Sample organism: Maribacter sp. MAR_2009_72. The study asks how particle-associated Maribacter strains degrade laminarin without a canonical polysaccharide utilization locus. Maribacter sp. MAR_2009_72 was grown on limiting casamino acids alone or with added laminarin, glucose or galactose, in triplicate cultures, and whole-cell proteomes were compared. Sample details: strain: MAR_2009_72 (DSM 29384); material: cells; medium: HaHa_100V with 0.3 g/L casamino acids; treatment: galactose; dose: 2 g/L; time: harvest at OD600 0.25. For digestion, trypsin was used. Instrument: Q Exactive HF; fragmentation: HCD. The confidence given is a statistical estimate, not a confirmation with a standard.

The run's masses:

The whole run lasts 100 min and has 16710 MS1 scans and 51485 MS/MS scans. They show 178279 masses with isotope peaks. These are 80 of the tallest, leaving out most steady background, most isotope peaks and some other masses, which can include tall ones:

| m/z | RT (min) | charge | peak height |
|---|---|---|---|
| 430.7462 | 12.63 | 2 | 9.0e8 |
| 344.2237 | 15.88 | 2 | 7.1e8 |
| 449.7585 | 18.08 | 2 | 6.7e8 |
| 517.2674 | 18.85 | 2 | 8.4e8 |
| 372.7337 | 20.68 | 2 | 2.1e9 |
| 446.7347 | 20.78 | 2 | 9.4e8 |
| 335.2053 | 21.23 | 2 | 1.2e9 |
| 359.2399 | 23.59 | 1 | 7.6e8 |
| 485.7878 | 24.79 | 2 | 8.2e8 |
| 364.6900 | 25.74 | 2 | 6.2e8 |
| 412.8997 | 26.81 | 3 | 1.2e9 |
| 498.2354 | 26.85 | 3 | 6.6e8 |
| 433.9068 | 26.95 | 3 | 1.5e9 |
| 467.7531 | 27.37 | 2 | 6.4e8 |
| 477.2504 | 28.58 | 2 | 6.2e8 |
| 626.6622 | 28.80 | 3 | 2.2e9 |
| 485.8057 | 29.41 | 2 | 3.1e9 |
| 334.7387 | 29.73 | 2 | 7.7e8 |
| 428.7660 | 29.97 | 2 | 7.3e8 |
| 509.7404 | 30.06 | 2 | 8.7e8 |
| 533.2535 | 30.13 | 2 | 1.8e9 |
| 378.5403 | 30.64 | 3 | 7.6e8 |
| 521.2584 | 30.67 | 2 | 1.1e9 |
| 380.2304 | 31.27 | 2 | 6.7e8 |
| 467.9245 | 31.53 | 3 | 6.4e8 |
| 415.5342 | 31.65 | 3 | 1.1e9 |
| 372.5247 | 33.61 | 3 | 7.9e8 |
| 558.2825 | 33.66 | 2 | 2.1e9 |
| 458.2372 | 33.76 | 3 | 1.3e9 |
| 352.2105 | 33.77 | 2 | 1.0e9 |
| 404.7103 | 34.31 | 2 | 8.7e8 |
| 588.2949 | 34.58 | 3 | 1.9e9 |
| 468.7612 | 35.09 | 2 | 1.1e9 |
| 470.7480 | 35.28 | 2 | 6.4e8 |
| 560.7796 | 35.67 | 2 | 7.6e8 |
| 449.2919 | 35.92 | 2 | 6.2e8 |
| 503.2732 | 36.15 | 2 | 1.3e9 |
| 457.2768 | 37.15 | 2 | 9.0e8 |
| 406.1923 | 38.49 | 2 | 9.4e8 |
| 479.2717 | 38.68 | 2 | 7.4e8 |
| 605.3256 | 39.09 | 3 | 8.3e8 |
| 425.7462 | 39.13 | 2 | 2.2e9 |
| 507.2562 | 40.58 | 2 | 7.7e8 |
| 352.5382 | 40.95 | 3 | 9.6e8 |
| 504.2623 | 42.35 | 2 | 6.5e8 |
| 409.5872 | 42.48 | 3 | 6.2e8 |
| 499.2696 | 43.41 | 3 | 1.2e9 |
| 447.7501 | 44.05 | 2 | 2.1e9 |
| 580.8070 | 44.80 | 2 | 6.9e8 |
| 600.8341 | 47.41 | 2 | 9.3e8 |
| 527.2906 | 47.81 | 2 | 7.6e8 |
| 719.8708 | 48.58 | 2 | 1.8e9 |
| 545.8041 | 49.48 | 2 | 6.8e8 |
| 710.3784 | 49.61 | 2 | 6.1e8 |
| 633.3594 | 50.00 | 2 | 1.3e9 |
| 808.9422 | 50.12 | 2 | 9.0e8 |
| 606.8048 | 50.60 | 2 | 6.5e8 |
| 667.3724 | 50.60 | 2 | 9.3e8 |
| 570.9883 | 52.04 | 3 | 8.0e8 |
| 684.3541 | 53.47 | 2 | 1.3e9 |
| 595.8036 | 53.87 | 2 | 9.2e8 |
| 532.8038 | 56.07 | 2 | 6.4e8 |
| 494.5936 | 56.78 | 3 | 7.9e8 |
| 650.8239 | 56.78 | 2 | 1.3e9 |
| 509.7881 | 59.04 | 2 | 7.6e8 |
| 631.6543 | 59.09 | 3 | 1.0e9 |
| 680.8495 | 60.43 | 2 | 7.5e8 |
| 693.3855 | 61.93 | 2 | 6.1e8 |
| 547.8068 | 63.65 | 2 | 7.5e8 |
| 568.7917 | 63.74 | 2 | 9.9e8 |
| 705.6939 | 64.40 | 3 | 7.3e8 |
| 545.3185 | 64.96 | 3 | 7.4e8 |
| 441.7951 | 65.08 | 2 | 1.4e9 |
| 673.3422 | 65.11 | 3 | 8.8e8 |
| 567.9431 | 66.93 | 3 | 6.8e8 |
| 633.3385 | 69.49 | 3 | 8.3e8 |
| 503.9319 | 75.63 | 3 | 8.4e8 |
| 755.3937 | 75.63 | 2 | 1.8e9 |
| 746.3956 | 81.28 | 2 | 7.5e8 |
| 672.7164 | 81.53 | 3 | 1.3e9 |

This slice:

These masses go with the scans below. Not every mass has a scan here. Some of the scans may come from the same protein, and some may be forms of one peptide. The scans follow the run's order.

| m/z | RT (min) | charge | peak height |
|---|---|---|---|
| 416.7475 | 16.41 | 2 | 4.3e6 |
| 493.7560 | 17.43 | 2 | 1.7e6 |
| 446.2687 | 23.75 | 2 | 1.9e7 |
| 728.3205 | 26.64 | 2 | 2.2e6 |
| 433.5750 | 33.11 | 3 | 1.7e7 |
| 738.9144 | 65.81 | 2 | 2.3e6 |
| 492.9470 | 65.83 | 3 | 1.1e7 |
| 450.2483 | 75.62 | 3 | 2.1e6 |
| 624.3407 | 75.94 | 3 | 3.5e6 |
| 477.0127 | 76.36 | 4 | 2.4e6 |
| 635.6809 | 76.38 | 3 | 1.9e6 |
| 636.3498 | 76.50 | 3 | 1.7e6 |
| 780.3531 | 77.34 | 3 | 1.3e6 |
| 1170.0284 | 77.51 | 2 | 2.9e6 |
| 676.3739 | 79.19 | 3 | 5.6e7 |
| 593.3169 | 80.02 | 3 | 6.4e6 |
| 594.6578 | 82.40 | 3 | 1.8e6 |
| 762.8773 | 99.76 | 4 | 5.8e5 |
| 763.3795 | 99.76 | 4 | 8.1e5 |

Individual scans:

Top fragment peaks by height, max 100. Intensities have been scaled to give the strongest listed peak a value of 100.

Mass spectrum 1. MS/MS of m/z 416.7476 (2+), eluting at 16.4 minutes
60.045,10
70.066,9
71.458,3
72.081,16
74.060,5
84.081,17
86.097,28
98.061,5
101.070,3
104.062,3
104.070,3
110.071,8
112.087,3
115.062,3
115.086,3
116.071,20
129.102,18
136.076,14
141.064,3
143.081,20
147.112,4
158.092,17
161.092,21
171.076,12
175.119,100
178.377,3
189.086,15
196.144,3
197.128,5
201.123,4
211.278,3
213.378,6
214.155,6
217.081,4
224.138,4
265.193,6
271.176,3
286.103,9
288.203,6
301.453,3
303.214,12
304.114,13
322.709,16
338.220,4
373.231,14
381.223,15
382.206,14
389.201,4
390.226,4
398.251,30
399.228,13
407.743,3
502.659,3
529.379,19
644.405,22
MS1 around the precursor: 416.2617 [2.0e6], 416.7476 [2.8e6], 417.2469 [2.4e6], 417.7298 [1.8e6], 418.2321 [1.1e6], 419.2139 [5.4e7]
Ion assignments: 175.119 is y1 | 303.214 is y2 | 529.379 is y4 | 265.193 is y4++ | 644.405 is y5 | 322.709 is y5++ | 373.231 is y6++ | 189.086 is b2 | 304.114 is b3 | 158.092 is y1-NH3 | 171.076 is b2-H2O | 286.103 is b3-H2O | 60.045 is a1 | 161.092 is a2 | 407.743 is p-H2O++ | 217.081 is int(TD) | 74.060 is Imm-T | 84.081 is Imm-K-NH3 | 86.097 is Imm-L/I | 112.087 is Imm-R-NH3
Sequences that fit:
  STDLIKR	95%
Protein: a variant or close relative of Ribonuclease R (rnr, A0A1H4KZ62, Maribacter dokdonensis)

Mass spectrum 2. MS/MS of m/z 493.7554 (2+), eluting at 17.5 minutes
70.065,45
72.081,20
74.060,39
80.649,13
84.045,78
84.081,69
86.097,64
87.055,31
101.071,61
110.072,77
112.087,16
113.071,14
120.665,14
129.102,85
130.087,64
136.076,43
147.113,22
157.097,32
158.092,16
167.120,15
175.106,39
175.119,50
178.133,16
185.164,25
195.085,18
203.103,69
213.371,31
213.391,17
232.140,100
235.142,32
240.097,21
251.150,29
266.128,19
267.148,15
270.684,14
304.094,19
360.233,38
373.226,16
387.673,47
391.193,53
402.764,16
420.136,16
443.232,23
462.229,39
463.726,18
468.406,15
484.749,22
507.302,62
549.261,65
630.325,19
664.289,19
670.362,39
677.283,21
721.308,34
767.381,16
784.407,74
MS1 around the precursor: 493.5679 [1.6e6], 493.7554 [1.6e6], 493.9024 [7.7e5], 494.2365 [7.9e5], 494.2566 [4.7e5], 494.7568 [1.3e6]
Ion assignments: 175.119 is y1 | 360.233 is y3 | 507.302 is y4 | 670.362 is y5 | 784.407 is y6 | 443.232 is y7++ | 203.103 is b2 | 158.092 is y1-NH3 | 767.381 is y6-NH3 | 74.060 is a1 | 175.106 is a2 | 484.749 is p-H2O++ | 84.081 is Imm-K-NH3 | 87.055 is Imm-N | 112.087 is Imm-R-NH3 | 136.076 is Imm-Y
Sequences that fit:
  TTNYFGKR	99%

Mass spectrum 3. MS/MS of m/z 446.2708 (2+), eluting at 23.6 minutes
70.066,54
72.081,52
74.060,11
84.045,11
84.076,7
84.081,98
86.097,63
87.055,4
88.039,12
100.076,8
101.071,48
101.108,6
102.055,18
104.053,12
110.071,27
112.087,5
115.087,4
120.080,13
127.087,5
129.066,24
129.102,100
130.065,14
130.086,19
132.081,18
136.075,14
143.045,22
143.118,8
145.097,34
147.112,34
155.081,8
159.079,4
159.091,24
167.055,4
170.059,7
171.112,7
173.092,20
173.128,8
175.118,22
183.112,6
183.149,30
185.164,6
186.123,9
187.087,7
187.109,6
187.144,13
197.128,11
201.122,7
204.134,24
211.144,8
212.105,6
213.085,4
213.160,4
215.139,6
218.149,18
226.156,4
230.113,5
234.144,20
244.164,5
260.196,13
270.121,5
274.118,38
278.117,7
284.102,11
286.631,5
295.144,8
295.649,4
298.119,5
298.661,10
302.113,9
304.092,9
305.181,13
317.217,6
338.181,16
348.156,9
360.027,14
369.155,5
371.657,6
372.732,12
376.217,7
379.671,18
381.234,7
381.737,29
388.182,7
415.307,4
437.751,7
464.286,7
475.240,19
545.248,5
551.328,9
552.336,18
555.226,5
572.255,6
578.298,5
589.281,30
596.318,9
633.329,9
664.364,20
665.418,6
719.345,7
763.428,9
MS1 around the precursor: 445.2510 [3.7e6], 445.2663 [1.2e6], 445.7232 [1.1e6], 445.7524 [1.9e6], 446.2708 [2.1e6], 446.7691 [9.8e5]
Ion assignments: 147.112 is y1 | 204.134 is y2 | 317.217 is y3 | 464.286 is y4 | 664.364 is y6 | 763.428 is y7 | 129.102 is y1-H2O | 130.086 is y1-NH3 | 186.123 is y2-H2O | 187.109 is y2-NH3 | 211.144 is b2-NH3 | 101.108 is a1 | 437.751 is p-NH3++ | 72.081 is Imm-V | 84.045 is Imm-E-H2O | 84.081 is Imm-K-NH3 | 86.097 is Imm-L/I | 102.055 is Imm-E | 120.080 is Imm-F
Sequences that fit:
  KVAEFIGK	90%
Protein: Ribonuclease R (rnr, A0A1H4KZ62, Maribacter dokdonensis)

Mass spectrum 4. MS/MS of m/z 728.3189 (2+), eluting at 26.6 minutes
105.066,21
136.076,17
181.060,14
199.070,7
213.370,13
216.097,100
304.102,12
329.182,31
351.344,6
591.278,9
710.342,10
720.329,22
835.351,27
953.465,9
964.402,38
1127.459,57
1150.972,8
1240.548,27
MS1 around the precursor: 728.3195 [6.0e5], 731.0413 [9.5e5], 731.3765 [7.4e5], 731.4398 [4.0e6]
Ion assignments: 591.278 is y5 | 720.329 is y6 | 835.351 is y7 | 964.402 is y8 | 1127.459 is y9 | 1240.548 is y10 | 216.097 is b2 | 329.182 is b3 | 199.070 is b2-NH3 | 136.076 is Imm-Y
Sequences that fit:
  SQLYEDETNSNR	99%

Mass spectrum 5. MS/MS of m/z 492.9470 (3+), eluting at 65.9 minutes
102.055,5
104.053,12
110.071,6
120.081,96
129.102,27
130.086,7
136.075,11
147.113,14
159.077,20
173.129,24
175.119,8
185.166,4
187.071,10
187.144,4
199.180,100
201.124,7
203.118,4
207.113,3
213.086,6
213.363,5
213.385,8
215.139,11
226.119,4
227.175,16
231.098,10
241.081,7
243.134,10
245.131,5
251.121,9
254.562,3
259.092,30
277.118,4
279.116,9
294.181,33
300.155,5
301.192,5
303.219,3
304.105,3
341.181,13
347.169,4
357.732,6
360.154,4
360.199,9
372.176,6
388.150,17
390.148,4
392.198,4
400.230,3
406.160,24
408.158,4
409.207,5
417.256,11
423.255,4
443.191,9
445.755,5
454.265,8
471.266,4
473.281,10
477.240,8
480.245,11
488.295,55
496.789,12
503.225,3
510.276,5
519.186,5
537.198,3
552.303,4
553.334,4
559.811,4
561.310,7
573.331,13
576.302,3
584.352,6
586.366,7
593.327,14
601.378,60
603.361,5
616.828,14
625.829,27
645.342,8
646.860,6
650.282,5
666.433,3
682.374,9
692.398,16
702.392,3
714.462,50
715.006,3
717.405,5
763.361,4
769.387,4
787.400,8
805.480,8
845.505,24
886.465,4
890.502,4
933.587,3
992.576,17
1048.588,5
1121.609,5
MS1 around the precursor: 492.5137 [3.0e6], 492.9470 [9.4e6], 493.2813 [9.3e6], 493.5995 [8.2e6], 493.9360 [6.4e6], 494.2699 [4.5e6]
Ion assignments: 147.113 is y1 | 303.219 is y2 | 417.256 is y3 | 488.295 is y4 | 601.378 is y5 | 301.192 is y5++ | 714.462 is y6 | 357.732 is y6++ | 845.505 is y7 | 423.255 is y7++ | 992.576 is y8 | 496.789 is y8++ | 1121.609 is y9 | 561.310 is y9++ | 625.829 is y10++ | 682.374 is y11++ | 227.175 is b2 | 763.361 is b6 | 129.102 is y1-H2O | 130.086 is y1-NH3 | 400.230 is y3-NH3 | 471.266 is y4-NH3 | 584.352 is y5-NH3 | 552.303 is y9-H2O++ | 616.828 is y10-H2O++ | 199.180 is a2 | 215.139 is int(IE-CO) | 231.098 is int(EE-CO) | 241.081 is int(EE-H2O) | 243.134 is int(IE) | 245.131 is int(ML) | 251.121 is int(FM-CO) | 259.092 is int(EE) | 277.118 is int(EF) | 279.116 is int(FM) | 372.176 is int(IEE) | 388.150 is int(EEF-H2O) | 390.148 is int(EFM-H2O) | 392.198 is int(FML) | 406.160 is int(EEF) | 408.158 is int(EFM) | 537.198 is int(EEFM) | 102.055 is Imm-E | 104.053 is Imm-M | 120.081 is Imm-F
Sequences that fit:
  LIEEFMLLANRK	99%
Protein: Ribonuclease R (rnr, A0A1H4KZ62, Maribacter dokdonensis)
Likely co-fragmented peptide: DAFPDKLVLADFK [z=3] - 187.071 is b2 | 294.181 is y2 | 409.207 is y3 | 480.245 is y4 | 593.327 is y5 | 692.398 is y6 | 787.400 is b7 | 805.480 is y7 | 886.465 is b8

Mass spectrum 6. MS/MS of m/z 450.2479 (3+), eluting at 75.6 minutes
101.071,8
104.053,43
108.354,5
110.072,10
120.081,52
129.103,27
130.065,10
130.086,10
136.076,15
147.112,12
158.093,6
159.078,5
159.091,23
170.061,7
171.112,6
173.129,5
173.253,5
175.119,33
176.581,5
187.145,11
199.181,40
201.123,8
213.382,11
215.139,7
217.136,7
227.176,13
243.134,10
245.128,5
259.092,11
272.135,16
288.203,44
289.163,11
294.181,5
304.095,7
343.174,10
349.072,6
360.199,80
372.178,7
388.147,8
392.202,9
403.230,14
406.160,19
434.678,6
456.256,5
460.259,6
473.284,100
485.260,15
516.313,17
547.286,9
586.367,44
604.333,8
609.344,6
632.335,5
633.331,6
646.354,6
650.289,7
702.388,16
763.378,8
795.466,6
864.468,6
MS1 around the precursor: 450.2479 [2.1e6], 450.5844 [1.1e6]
Compared with scan 5, this peptide measures about 128.10 Da lighter. Shared peaks include scan 5's b2. Shifted by that mass: scan 5's y2 to 175.119 (y1 here), y3 to 289.163 (y2 here), y4 to 360.199 (y3 here), y5 to 473.284 (y4 here), y6 to 586.367 (y5 here).
Ion assignments: 175.119 is y1 | 289.163 is y2 | 360.199 is y3 | 473.284 is y4 | 586.367 is y5 | 227.176 is b2 | 485.260 is b4 | 632.335 is b5 | 158.093 is y1-NH3 | 272.135 is y2-NH3 | 343.174 is y3-NH3 | 456.256 is y4-NH3 | 199.181 is a2 | 604.333 is a5 | 215.139 is int(IE-CO) | 243.134 is int(IE) | 259.092 is int(EE) | 372.178 is int(IEE) | 388.147 is int(EEF-H2O) | 392.202 is int(FML) | 406.160 is int(EEF) | 104.053 is Imm-M | 120.081 is Imm-F
Sequences that fit:
  LIEEFMLLANR	99%
Protein: Ribonuclease R (rnr, A0A1H4KZ62, Maribacter dokdonensis)

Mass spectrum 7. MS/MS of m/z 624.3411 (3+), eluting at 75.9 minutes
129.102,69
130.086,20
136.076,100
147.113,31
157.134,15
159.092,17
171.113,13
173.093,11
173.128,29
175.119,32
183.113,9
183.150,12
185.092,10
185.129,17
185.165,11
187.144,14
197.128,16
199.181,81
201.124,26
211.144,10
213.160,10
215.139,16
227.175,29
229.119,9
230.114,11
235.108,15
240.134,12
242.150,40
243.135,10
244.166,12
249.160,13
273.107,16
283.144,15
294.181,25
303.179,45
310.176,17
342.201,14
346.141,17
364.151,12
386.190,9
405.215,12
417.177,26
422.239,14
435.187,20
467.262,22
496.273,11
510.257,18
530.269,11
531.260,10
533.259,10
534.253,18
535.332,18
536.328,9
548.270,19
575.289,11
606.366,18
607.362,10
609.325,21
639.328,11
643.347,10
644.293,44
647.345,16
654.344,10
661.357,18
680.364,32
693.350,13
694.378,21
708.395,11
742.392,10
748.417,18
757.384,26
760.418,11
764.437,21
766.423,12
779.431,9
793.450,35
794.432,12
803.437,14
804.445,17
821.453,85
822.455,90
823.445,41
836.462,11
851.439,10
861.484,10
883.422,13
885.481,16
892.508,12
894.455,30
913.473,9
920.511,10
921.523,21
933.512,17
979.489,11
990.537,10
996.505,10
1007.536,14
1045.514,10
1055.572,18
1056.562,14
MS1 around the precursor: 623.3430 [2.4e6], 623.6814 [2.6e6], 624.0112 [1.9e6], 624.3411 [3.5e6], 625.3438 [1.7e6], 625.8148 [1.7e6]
Ion assignments: 147.113 is y1 | 310.176 is y2 | 510.257 is y4 | 609.325 is y5 | 680.364 is y6 | 793.450 is y7 | 892.508 is y8 | 1055.572 is y9 | 575.289 is b5 | 979.489 is b8 | 129.102 is y1-H2O | 130.086 is y1-NH3 | 861.484 is y15-H2O++ | 136.076 is Imm-Y
Sequences that fit:
  MTITQLQYVLAVAEYK	90%
Likely co-fragmented peptide: LIDFTAVSTVGGTALQFK [z=3] - 227.175 is b2 | 294.181 is y2 | 342.201 is b3 | 422.239 is y3 | 661.357 is b6 | 821.453 is y8

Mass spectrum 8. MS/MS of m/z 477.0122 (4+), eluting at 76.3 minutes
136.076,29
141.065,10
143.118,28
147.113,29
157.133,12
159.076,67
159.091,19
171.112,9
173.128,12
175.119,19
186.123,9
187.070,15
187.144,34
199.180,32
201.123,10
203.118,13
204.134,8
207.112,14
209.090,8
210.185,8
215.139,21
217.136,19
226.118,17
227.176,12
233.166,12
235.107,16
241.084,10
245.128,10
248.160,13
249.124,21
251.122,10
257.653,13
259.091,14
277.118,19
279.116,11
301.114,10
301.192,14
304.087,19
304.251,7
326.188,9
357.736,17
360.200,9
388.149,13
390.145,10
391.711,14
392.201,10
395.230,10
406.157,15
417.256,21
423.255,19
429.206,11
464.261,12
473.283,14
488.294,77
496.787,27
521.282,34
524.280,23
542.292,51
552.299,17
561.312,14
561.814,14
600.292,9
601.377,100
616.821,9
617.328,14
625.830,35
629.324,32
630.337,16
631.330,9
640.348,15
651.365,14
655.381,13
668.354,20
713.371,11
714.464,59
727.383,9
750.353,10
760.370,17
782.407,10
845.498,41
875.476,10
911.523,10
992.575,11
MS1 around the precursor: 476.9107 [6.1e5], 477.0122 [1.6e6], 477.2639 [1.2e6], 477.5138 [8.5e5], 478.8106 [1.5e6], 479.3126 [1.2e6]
Relative to scan 5, the neutral mass is about 428.20 Da heavier. Recurring here: scan 5's y6, y6++, y7, y7++, y8, y8++, y9++ and y10++. Shifted by that mass: that scan's b2 to 655.381 (b6 here).
Ion assignments: 147.113 is y1 | 417.256 is y3 | 488.294 is y4 | 601.377 is y5 | 301.192 is y5++ | 714.464 is y6 | 357.736 is y6++ | 845.498 is y7 | 423.255 is y7++ | 992.575 is y8 | 496.787 is y8++ | 561.312 is y9++ | 625.830 is y10++ | 187.070 is b2 | 301.114 is b3 | 429.206 is b4 | 542.292 is b5 | 655.381 is b6 | 552.299 is y9-H2O++ | 616.821 is y10-H2O++ | 617.328 is y10-NH3++ | 524.280 is b5-H2O | 159.076 is a2 | 199.180 is int(LI-CO) | 227.176 is int(LI) | 241.084 is int(EE-H2O) | 249.124 is int(EF-CO) | 251.122 is int(FM-CO) | 259.091 is int(EE) | 277.118 is int(EF) | 279.116 is int(FM) | 392.201 is int(FML) | 561.814 is y9++ isotope
Sequences that fit:
  DANKLIEEFMLLANRK	99%
Protein: Ribonuclease R (rnr, A0A1H4KZ62, Maribacter dokdonensis)

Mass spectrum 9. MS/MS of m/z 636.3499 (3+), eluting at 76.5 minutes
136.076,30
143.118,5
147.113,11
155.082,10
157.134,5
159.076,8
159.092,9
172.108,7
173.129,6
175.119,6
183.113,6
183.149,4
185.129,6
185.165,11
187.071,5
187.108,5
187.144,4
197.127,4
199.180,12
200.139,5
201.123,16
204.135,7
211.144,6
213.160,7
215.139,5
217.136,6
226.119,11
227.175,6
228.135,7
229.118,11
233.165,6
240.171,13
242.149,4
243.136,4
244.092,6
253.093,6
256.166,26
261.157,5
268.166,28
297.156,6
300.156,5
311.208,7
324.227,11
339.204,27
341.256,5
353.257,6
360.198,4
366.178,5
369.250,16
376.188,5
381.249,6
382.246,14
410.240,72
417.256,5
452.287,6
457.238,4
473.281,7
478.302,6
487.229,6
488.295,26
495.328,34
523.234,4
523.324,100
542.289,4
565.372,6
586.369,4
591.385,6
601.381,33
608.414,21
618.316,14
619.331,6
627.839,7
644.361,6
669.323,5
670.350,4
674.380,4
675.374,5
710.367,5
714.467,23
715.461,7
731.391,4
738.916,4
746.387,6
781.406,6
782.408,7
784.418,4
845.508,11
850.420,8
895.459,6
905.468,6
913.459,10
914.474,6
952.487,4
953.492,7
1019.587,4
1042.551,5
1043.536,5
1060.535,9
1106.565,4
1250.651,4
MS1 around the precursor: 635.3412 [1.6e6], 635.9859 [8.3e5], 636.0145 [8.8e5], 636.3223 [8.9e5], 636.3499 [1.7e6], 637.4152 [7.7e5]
Ion assignments: 147.113 is y1 | 417.256 is y3 | 488.295 is y4 | 601.381 is y5 | 714.467 is y6 | 845.508 is y7 | 1250.651 is y10 | 738.916 is y12++ | 187.071 is b2 | 542.289 is b5 | 784.418 is b7 | 913.459 is b8 | 457.238 is b8++ | 1060.535 is b9 | 895.459 is b8-H2O | 159.076 is a2
Sequences that fit:
  DANKLIEEFMLLANRK isolated at M+2	99%
Protein: Ribonuclease R (rnr, A0A1H4KZ62, Maribacter dokdonensis)

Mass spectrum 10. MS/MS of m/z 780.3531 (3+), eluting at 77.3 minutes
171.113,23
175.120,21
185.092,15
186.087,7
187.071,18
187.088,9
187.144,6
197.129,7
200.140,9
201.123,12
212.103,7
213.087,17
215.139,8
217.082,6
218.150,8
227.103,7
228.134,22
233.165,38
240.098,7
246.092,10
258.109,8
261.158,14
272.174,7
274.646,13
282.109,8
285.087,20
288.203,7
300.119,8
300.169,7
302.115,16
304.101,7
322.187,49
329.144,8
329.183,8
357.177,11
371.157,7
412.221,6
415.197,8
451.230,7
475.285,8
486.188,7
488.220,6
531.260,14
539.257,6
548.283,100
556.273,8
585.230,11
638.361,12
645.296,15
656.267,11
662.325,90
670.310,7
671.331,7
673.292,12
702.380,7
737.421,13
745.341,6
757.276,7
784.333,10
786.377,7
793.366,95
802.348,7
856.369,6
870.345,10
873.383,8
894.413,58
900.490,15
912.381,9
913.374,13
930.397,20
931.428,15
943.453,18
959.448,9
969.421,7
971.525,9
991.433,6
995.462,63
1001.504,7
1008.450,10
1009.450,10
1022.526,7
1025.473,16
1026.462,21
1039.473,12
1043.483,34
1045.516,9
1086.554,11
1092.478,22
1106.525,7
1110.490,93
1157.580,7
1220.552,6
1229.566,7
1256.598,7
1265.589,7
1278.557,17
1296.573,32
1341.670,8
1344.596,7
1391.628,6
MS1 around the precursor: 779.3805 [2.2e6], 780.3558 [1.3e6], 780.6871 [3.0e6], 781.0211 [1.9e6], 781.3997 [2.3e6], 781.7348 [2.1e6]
Ion assignments: 175.120 is y1 | 322.187 is y2 | 451.230 is y3 | 548.283 is y4 | 274.646 is y4++ | 662.325 is y5 | 793.366 is y6 | 894.413 is y7 | 995.462 is y8 | 1110.490 is y9 | 1296.573 is y10 | 171.113 is b2 | 228.134 is b3 | 357.177 is b4 | 488.220 is b5 | 673.292 is b7 | 930.397 is b9 | 1043.483 is b10 | 1229.566 is b11 | 1344.596 is b12 | 531.260 is y4-NH3 | 645.296 is y5-NH3 | 1092.478 is y9-H2O | 1278.557 is y10-H2O | 585.230 is b6-NH3 | 656.267 is b7-NH3 | 784.333 is b8-H2O | 912.381 is b9-H2O | 913.374 is b9-NH3 | 1025.473 is b10-H2O | 1026.462 is b10-NH3 | 200.140 is a3 | 329.183 is a4 | 186.087 is int(NA) | 187.071 is int(GE) | 212.103 is int(NP) | 217.082 is int(DT) | 227.103 is int(PE) | 240.098 is int(EQ-H2O) | 246.092 is int(MN) | 258.109 is int(EQ) | 272.174 is int(LW-CO) | 300.169 is int(LW) | 302.115 is int(WD) | 329.144 is int(AEQ) | 415.197 is int(LWD)
Sequences that fit:
  GLGEMNAEQLWDTTMNPEFR	99%

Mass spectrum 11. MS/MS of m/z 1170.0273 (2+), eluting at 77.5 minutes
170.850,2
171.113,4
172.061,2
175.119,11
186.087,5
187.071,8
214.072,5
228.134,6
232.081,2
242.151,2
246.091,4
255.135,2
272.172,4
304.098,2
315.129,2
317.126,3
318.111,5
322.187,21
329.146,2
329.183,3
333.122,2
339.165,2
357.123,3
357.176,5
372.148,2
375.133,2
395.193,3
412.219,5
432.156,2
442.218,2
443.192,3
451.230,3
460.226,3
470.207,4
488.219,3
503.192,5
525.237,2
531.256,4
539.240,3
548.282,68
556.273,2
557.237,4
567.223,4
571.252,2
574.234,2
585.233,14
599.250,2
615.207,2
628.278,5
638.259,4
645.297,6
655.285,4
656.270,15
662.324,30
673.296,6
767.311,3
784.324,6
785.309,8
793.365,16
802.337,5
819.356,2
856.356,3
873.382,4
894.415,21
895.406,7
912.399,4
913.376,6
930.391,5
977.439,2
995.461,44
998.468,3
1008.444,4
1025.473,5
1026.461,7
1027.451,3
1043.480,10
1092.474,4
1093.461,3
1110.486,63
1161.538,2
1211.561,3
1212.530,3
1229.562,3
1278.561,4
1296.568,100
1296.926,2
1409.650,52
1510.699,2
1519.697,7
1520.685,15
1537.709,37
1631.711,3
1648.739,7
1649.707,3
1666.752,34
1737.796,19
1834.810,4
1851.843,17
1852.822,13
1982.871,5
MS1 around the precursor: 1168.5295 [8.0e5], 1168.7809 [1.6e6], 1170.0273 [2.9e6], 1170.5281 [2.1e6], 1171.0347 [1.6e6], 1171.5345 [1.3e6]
The same neutral mass as scan 10, in a different charge state and at about the same time. Shared peaks include scan 10's y3, y4, y5, y6, y7, y8, y9 and y10.
Ion assignments: 175.119 is y1 | 322.187 is y2 | 451.230 is y3 | 548.282 is y4 | 662.324 is y5 | 793.365 is y6 | 894.415 is y7 | 995.461 is y8 | 1110.486 is y9 | 1296.568 is y10 | 1409.650 is y11 | 1537.709 is y12 | 1666.752 is y13 | 1737.796 is y14 | 1851.843 is y15 | 1982.871 is y16 | 171.113 is b2 | 228.134 is b3 | 357.176 is b4 | 488.219 is b5 | 673.296 is b7 | 802.337 is b8 | 930.391 is b9 | 1043.480 is b10 | 1229.562 is b11 | 531.256 is y4-NH3 | 645.297 is y5-NH3 | 1092.474 is y9-H2O | 1093.461 is y9-NH3 | 1278.561 is y10-H2O | 1519.697 is y12-H2O | 1520.685 is y12-NH3 | 1648.739 is y13-H2O | 1834.810 is y15-NH3 | 339.165 is b4-H2O | 470.207 is b5-H2O | 585.233 is b6-NH3 | 655.285 is b7-H2O | 656.270 is b7-NH3 | 784.324 is b8-H2O | 785.309 is b8-NH3 | 913.376 is b9-NH3 | 1025.473 is b10-H2O | 1026.461 is b10-NH3 | 1211.561 is b11-H2O | 1212.530 is b11-NH3 | 329.183 is a4 | 186.087 is int(NA) | 187.071 is int(GE) | 242.151 is int(QL) | 246.091 is int(MN) | 315.129 is int(NAE) | 317.126 is int(MNA) | 318.111 is int(GEM) | 329.146 is int(AEQ) | 357.123 is int(EMN-H2O) | 375.133 is int(EMN) | 432.156 is int(GEMN)
Sequences that fit:
  GLGEMNAEQLWDTTMNPEFR	99%

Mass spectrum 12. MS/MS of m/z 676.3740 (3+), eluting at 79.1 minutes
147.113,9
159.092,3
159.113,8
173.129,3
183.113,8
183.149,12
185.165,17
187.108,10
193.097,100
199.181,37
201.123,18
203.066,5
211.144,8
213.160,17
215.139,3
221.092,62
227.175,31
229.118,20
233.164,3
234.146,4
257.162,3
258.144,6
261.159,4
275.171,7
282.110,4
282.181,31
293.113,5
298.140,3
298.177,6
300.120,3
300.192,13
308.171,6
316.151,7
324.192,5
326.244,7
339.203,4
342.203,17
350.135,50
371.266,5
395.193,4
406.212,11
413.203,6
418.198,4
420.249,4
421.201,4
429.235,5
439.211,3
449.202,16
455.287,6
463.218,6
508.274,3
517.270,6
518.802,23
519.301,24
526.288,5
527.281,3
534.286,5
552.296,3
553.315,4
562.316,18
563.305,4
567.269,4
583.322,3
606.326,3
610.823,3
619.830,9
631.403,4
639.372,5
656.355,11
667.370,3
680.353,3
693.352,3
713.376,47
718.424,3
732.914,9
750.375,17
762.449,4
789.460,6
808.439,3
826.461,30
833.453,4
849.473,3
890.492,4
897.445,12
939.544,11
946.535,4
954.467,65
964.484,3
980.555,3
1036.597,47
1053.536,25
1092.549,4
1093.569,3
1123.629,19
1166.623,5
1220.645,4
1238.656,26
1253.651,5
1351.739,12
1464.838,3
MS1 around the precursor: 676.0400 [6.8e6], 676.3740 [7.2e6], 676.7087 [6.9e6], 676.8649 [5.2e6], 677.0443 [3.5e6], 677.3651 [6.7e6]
Ion assignments: 147.113 is y1 | 275.171 is y2 | 406.212 is y3 | 519.301 is y4 | 656.355 is y5 | 713.376 is y6 | 826.461 is y7 | 939.544 is y8 | 1036.597 is y9 | 518.802 is y9++ | 1123.629 is y10 | 562.316 is y10++ | 1238.656 is y11 | 619.830 is y11++ | 1351.739 is y12 | 732.914 is y13++ | 789.460 is y14++ | 221.092 is b2 | 350.135 is b3 | 449.202 is b4 | 257.162 is y2-H2O | 258.144 is y2-NH3 | 553.315 is y10-H2O++ | 1220.645 is y11-H2O | 610.823 is y11-H2O++ | 667.370 is y12-H2O++ | 193.097 is a2 | 183.149 is int(PI-CO) | 185.165 is int(VL-CO) | 199.181 is int(LL-CO) | 201.123 is int(EV-CO) | 203.066 is int(DS) | 211.144 is int(PI) | 213.160 is int(VL) | 227.175 is int(LL) | 229.118 is int(EV) | 282.110 is int(DSP-H2O) | 293.113 is int(YE) | 298.140 is int(LDS-H2O) | 298.177 is int(SPI) | 300.120 is int(DSP) | 308.171 is int(IGH) | 316.151 is int(LDS) | 324.192 is int(EVL-H2O) | 326.244 is int(VLL) | 342.203 is int(EVL) | 413.203 is int(LDSP) | 429.235 is int(LLDS) | 439.211 is int(GHLM) | 455.287 is int(EVLL)
Sequences that fit:
  GYEVLLLDSPIIGHLMQK isolated at M+1	90%
Protein: Molecular chaperone HtpG (CJ263_14560, A0A223V7Y8, Maribacter cobaltidurans)
Likely co-fragmented peptide: VSLVGFGSWSVSK [z=2] - 187.108 is b2 | 234.146 is y2 | 300.192 is b3 | 606.326 is y5 | 693.352 is y6 | 750.375 is y7 | 897.445 is y8 | 954.467 is y9 | 1053.536 is y10 | 1166.623 is y11 | 1253.651 is y12

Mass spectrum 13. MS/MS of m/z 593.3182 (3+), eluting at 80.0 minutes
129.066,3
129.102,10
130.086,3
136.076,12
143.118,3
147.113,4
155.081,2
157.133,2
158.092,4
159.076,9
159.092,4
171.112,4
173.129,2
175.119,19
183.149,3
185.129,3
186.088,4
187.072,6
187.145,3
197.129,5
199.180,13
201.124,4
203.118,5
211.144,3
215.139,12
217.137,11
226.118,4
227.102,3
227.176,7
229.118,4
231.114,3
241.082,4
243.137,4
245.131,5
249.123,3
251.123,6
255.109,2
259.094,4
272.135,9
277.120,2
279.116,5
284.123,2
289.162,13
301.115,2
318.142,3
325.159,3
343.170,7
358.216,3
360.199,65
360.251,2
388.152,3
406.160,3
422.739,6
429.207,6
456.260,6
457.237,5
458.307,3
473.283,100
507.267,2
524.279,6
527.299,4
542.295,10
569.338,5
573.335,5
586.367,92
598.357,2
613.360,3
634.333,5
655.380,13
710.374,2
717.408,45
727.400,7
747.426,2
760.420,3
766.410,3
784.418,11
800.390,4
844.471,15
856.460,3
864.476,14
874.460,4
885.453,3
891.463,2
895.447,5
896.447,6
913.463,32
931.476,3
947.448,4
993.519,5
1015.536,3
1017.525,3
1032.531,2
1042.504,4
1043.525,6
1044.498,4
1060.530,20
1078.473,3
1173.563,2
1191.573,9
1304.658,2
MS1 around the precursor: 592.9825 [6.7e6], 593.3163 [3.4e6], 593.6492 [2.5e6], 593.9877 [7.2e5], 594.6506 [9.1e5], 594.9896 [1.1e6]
Ion assignments: 175.119 is y1 | 289.162 is y2 | 360.199 is y3 | 473.283 is y4 | 586.367 is y5 | 717.408 is y6 | 864.476 is y7 | 993.519 is y8 | 187.072 is b2 | 301.115 is b3 | 429.207 is b4 | 542.295 is b5 | 655.380 is b6 | 784.418 is b7 | 913.463 is b8 | 457.237 is b8++ | 1060.530 is b9 | 1191.573 is b10 | 1304.658 is b11 | 158.092 is y1-NH3 | 272.135 is y2-NH3 | 343.170 is y3-NH3 | 456.260 is y4-NH3 | 569.338 is y5-NH3 | 524.279 is b5-H2O | 766.410 is b7-H2O | 895.447 is b8-H2O | 1173.563 is b10-H2O | 159.076 is a2 | 1032.531 is a9 | 157.133 is int(LA-CO) | 185.129 is int(LA) | 186.088 is int(AN) | 199.180 is int(LI-CO) | 215.139 is int(IE-CO) | 217.137 is int(ML-CO) | 227.176 is int(LI) | 241.082 is int(EE-H2O) | 243.137 is int(IE) | 245.131 is int(ML) | 249.123 is int(EF-CO) | 251.123 is int(FM-CO) | 259.094 is int(EE) | 277.120 is int(EF) | 279.116 is int(FM) | 358.216 is int(MLL) | 388.152 is int(EEF-H2O) | 406.160 is int(EEF) | 896.447 is b8-H2O isotope
Sequences that fit:
  DANKLIEEFMLLANR isolated at M+1	99%
Protein: Ribonuclease R (rnr, A0A1H4KZ62, Maribacter dokdonensis)

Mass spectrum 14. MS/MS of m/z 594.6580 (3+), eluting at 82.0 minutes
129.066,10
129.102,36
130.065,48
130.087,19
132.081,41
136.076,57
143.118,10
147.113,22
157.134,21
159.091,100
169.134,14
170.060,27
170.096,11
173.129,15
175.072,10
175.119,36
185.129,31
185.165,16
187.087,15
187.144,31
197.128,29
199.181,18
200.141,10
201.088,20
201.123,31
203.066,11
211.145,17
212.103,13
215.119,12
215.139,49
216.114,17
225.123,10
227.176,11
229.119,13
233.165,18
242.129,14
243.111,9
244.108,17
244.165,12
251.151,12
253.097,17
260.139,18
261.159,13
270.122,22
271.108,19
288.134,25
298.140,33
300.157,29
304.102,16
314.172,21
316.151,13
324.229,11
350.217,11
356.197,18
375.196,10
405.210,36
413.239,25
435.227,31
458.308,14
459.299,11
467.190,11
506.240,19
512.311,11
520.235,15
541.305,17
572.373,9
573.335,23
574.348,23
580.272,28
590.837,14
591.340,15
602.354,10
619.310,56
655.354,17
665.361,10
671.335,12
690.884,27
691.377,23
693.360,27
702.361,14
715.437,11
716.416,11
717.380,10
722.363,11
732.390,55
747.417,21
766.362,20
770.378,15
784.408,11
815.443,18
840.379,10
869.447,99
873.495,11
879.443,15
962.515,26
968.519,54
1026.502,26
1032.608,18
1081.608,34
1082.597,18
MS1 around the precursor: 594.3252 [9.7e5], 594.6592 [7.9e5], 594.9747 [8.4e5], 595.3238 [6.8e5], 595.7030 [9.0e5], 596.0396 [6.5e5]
Ion assignments: 175.119 is y1 | 405.210 is y3 | 520.235 is y4 | 619.310 is y5 | 732.390 is y6 | 869.447 is y7 | 435.227 is y7++ | 968.519 is y8 | 1081.608 is y9 | 541.305 is y9++ | 590.837 is y10++ | 655.354 is y11++ | 690.884 is y12++ | 747.417 is y13++ | 288.134 is b2 | 270.122 is b2-H2O | 260.139 is a2 | 298.140 is int(VDT-H2O) | 300.157 is int(AEV) | 314.172 is int(IAE) | 316.151 is int(VDT) | 350.217 is int(LVH) | 413.239 is int(IAEV) | 159.091 is Imm-W | 591.340 is y10++ isotope
Sequences that fit:
  WTIAEVLVHLVDTER isolated at M+1	99%

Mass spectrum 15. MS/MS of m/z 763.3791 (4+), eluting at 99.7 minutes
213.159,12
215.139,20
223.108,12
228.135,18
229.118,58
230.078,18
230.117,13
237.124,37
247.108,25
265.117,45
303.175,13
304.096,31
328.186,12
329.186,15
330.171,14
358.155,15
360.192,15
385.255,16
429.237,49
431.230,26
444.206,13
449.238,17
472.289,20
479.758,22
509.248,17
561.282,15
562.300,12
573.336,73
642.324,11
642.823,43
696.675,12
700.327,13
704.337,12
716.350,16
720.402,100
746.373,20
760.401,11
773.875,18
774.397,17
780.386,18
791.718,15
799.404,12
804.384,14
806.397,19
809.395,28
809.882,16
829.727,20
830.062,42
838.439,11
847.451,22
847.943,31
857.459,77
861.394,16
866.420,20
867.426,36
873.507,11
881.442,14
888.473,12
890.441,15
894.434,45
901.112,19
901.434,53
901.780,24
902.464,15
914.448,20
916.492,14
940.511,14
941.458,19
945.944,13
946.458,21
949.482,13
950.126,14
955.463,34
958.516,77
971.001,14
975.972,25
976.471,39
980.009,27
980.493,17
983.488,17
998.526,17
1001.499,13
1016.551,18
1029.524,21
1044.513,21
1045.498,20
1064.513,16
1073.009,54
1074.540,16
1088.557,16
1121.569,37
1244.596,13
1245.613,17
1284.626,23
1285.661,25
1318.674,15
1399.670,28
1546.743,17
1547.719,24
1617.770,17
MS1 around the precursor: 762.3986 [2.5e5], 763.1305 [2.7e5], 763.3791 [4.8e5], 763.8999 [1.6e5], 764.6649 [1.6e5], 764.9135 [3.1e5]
Ion assignments: 385.255 is y3 | 472.289 is y4 | 573.336 is y5 | 720.402 is y6 | 857.459 is y7 | 429.237 is y7++ | 958.516 is y8 | 479.758 is y8++ | 1121.569 is y9 | 561.282 is y9++ | 1284.626 is y10 | 642.823 is y10++ | 1399.670 is y11 | 700.327 is y11++ | 1546.743 is y12 | 773.875 is y12++ | 1617.770 is y13 | 809.395 is y13++ | 894.434 is y15++ | 975.972 is y16++ | 1044.513 is y17++ | 696.675 is y17+++ | 1073.009 is y18++ | 829.727 is y21+++ | 867.426 is y22+++ | 901.112 is y23+++ | 955.463 is y24+++ | 449.238 is b4 | 228.135 is y4-NH3++ | 940.511 is y8-H2O | 1064.513 is y18-NH3++ | 431.230 is b4-H2O | 1244.596 is b11-NH3 | 215.139 is int(TI) | 229.118 is int(ID) | 230.078 is int(DN) | 237.124 is int(YT-CO) | 247.108 is int(YT-H2O) | 265.117 is int(YT) | 444.206 is int(TIDN) | 830.062 is y21+++ isotope | 976.471 is y16++ isotope
Sequences that fit:
  AIYTIDNIGHYGLAFDYYTHFTSPIR isolated at M+2	95%
  AIYTIDN[+0.9840]IGHYGLAFDYYTHFTSPIR isolated at M+1	5%
Protein: Ribonuclease R (rnr, A0A1H4KZ62, Maribacter dokdonensis)

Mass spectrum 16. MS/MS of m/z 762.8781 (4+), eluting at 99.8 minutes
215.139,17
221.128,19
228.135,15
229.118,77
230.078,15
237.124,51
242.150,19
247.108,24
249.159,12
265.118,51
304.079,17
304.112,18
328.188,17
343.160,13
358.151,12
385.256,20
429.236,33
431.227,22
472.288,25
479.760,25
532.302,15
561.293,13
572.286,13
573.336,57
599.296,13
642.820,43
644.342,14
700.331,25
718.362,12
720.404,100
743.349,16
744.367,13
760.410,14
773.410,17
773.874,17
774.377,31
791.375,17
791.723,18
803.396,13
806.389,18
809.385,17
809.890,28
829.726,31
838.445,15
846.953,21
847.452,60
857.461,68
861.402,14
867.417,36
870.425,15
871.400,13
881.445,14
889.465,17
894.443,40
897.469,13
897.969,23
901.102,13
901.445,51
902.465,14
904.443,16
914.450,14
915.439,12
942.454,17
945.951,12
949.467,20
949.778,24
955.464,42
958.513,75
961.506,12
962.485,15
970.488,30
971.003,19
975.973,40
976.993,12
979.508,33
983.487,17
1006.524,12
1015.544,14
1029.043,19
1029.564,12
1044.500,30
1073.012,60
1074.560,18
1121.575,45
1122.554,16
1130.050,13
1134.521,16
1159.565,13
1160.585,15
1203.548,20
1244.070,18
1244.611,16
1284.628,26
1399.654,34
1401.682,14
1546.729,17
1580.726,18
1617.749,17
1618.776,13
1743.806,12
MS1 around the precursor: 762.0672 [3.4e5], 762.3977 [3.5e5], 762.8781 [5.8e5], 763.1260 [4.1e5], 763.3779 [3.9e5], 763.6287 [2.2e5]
Ion assignments: 385.256 is y3 | 472.288 is y4 | 573.336 is y5 | 720.404 is y6 | 857.461 is y7 | 429.236 is y7++ | 958.513 is y8 | 479.760 is y8++ | 1121.575 is y9 | 561.293 is y9++ | 1284.628 is y10 | 642.820 is y10++ | 1399.654 is y11 | 700.331 is y11++ | 1546.729 is y12 | 773.874 is y12++ | 1617.749 is y13 | 809.385 is y13++ | 894.443 is y15++ | 975.973 is y16++ | 1044.500 is y17++ | 1073.012 is y18++ | 791.375 is y20+++ | 1244.070 is y21++ | 829.726 is y21+++ | 867.417 is y22+++ | 901.102 is y23+++ | 955.464 is y24+++ | 961.506 is b9 | 228.135 is y4-NH3++ | 431.227 is b4-H2O | 774.377 is b7-NH3 | 1244.611 is b11-NH3 | 215.139 is int(TI) | 229.118 is int(ID) | 230.078 is int(DN) | 237.124 is int(YT-CO) | 242.150 is int(GLA) | 247.108 is int(YT-H2O) | 265.118 is int(YT) | 343.160 is int(IDN) | 358.151 is int(GHY) | 809.890 is y13++ isotope
Sequences that fit:
  AIYTIDNIGHYGLAFDYYTHFTSPIR	99%
Protein: Ribonuclease R (rnr, A0A1H4KZ62, Maribacter dokdonensis)

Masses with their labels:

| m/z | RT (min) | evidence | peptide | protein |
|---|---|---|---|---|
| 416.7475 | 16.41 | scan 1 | STDLIKR | a variant or close relative of rnr |
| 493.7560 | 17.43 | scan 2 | TTNYFGKR | - |
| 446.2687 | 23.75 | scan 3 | KVAEFIGK | rnr |
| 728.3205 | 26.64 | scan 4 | SQLYEDETNSNR | - |
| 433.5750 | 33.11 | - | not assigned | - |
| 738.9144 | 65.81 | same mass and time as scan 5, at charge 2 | LIEEFMLLANRK | rnr |
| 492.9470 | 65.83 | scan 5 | LIEEFMLLANRK | rnr |
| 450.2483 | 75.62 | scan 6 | LIEEFMLLANR | rnr |
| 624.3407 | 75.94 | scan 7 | MTITQLQYVLAVAEYK | - |
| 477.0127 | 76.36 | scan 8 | DANKLIEEFMLLANRK | rnr |
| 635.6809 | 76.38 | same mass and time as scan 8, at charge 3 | DANKLIEEFMLLANRK | rnr |
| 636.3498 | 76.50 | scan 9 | DANKLIEEFMLLANRK isolated at M+2 | rnr |
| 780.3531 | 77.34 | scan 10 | GLGEMNAEQLWDTTMNPEFR | - |
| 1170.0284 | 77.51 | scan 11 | GLGEMNAEQLWDTTMNPEFR | - |
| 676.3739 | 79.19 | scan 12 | GYEVLLLDSPIIGHLMQK isolated at M+1 | Molecular chaperone HtpG (A0A223V7Y8) |
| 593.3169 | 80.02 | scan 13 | DANKLIEEFMLLANR isolated at M+1 | rnr |
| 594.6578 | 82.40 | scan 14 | WTIAEVLVHLVDTER isolated at M+1 | - |
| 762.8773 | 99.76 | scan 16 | AIYTIDNIGHYGLAFDYYTHFTSPIR | rnr |
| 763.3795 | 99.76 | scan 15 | AIYTIDNIGHYGLAFDYYTHFTSPIR isolated at M+2 | rnr |

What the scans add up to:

- Scans 1, 3, 5, 6, 8, 9, 13, 15 and 16: 7 peptides of Ribonuclease R (rnr, A0A1H4KZ62, Maribacter dokdonensis) or of its close relatives.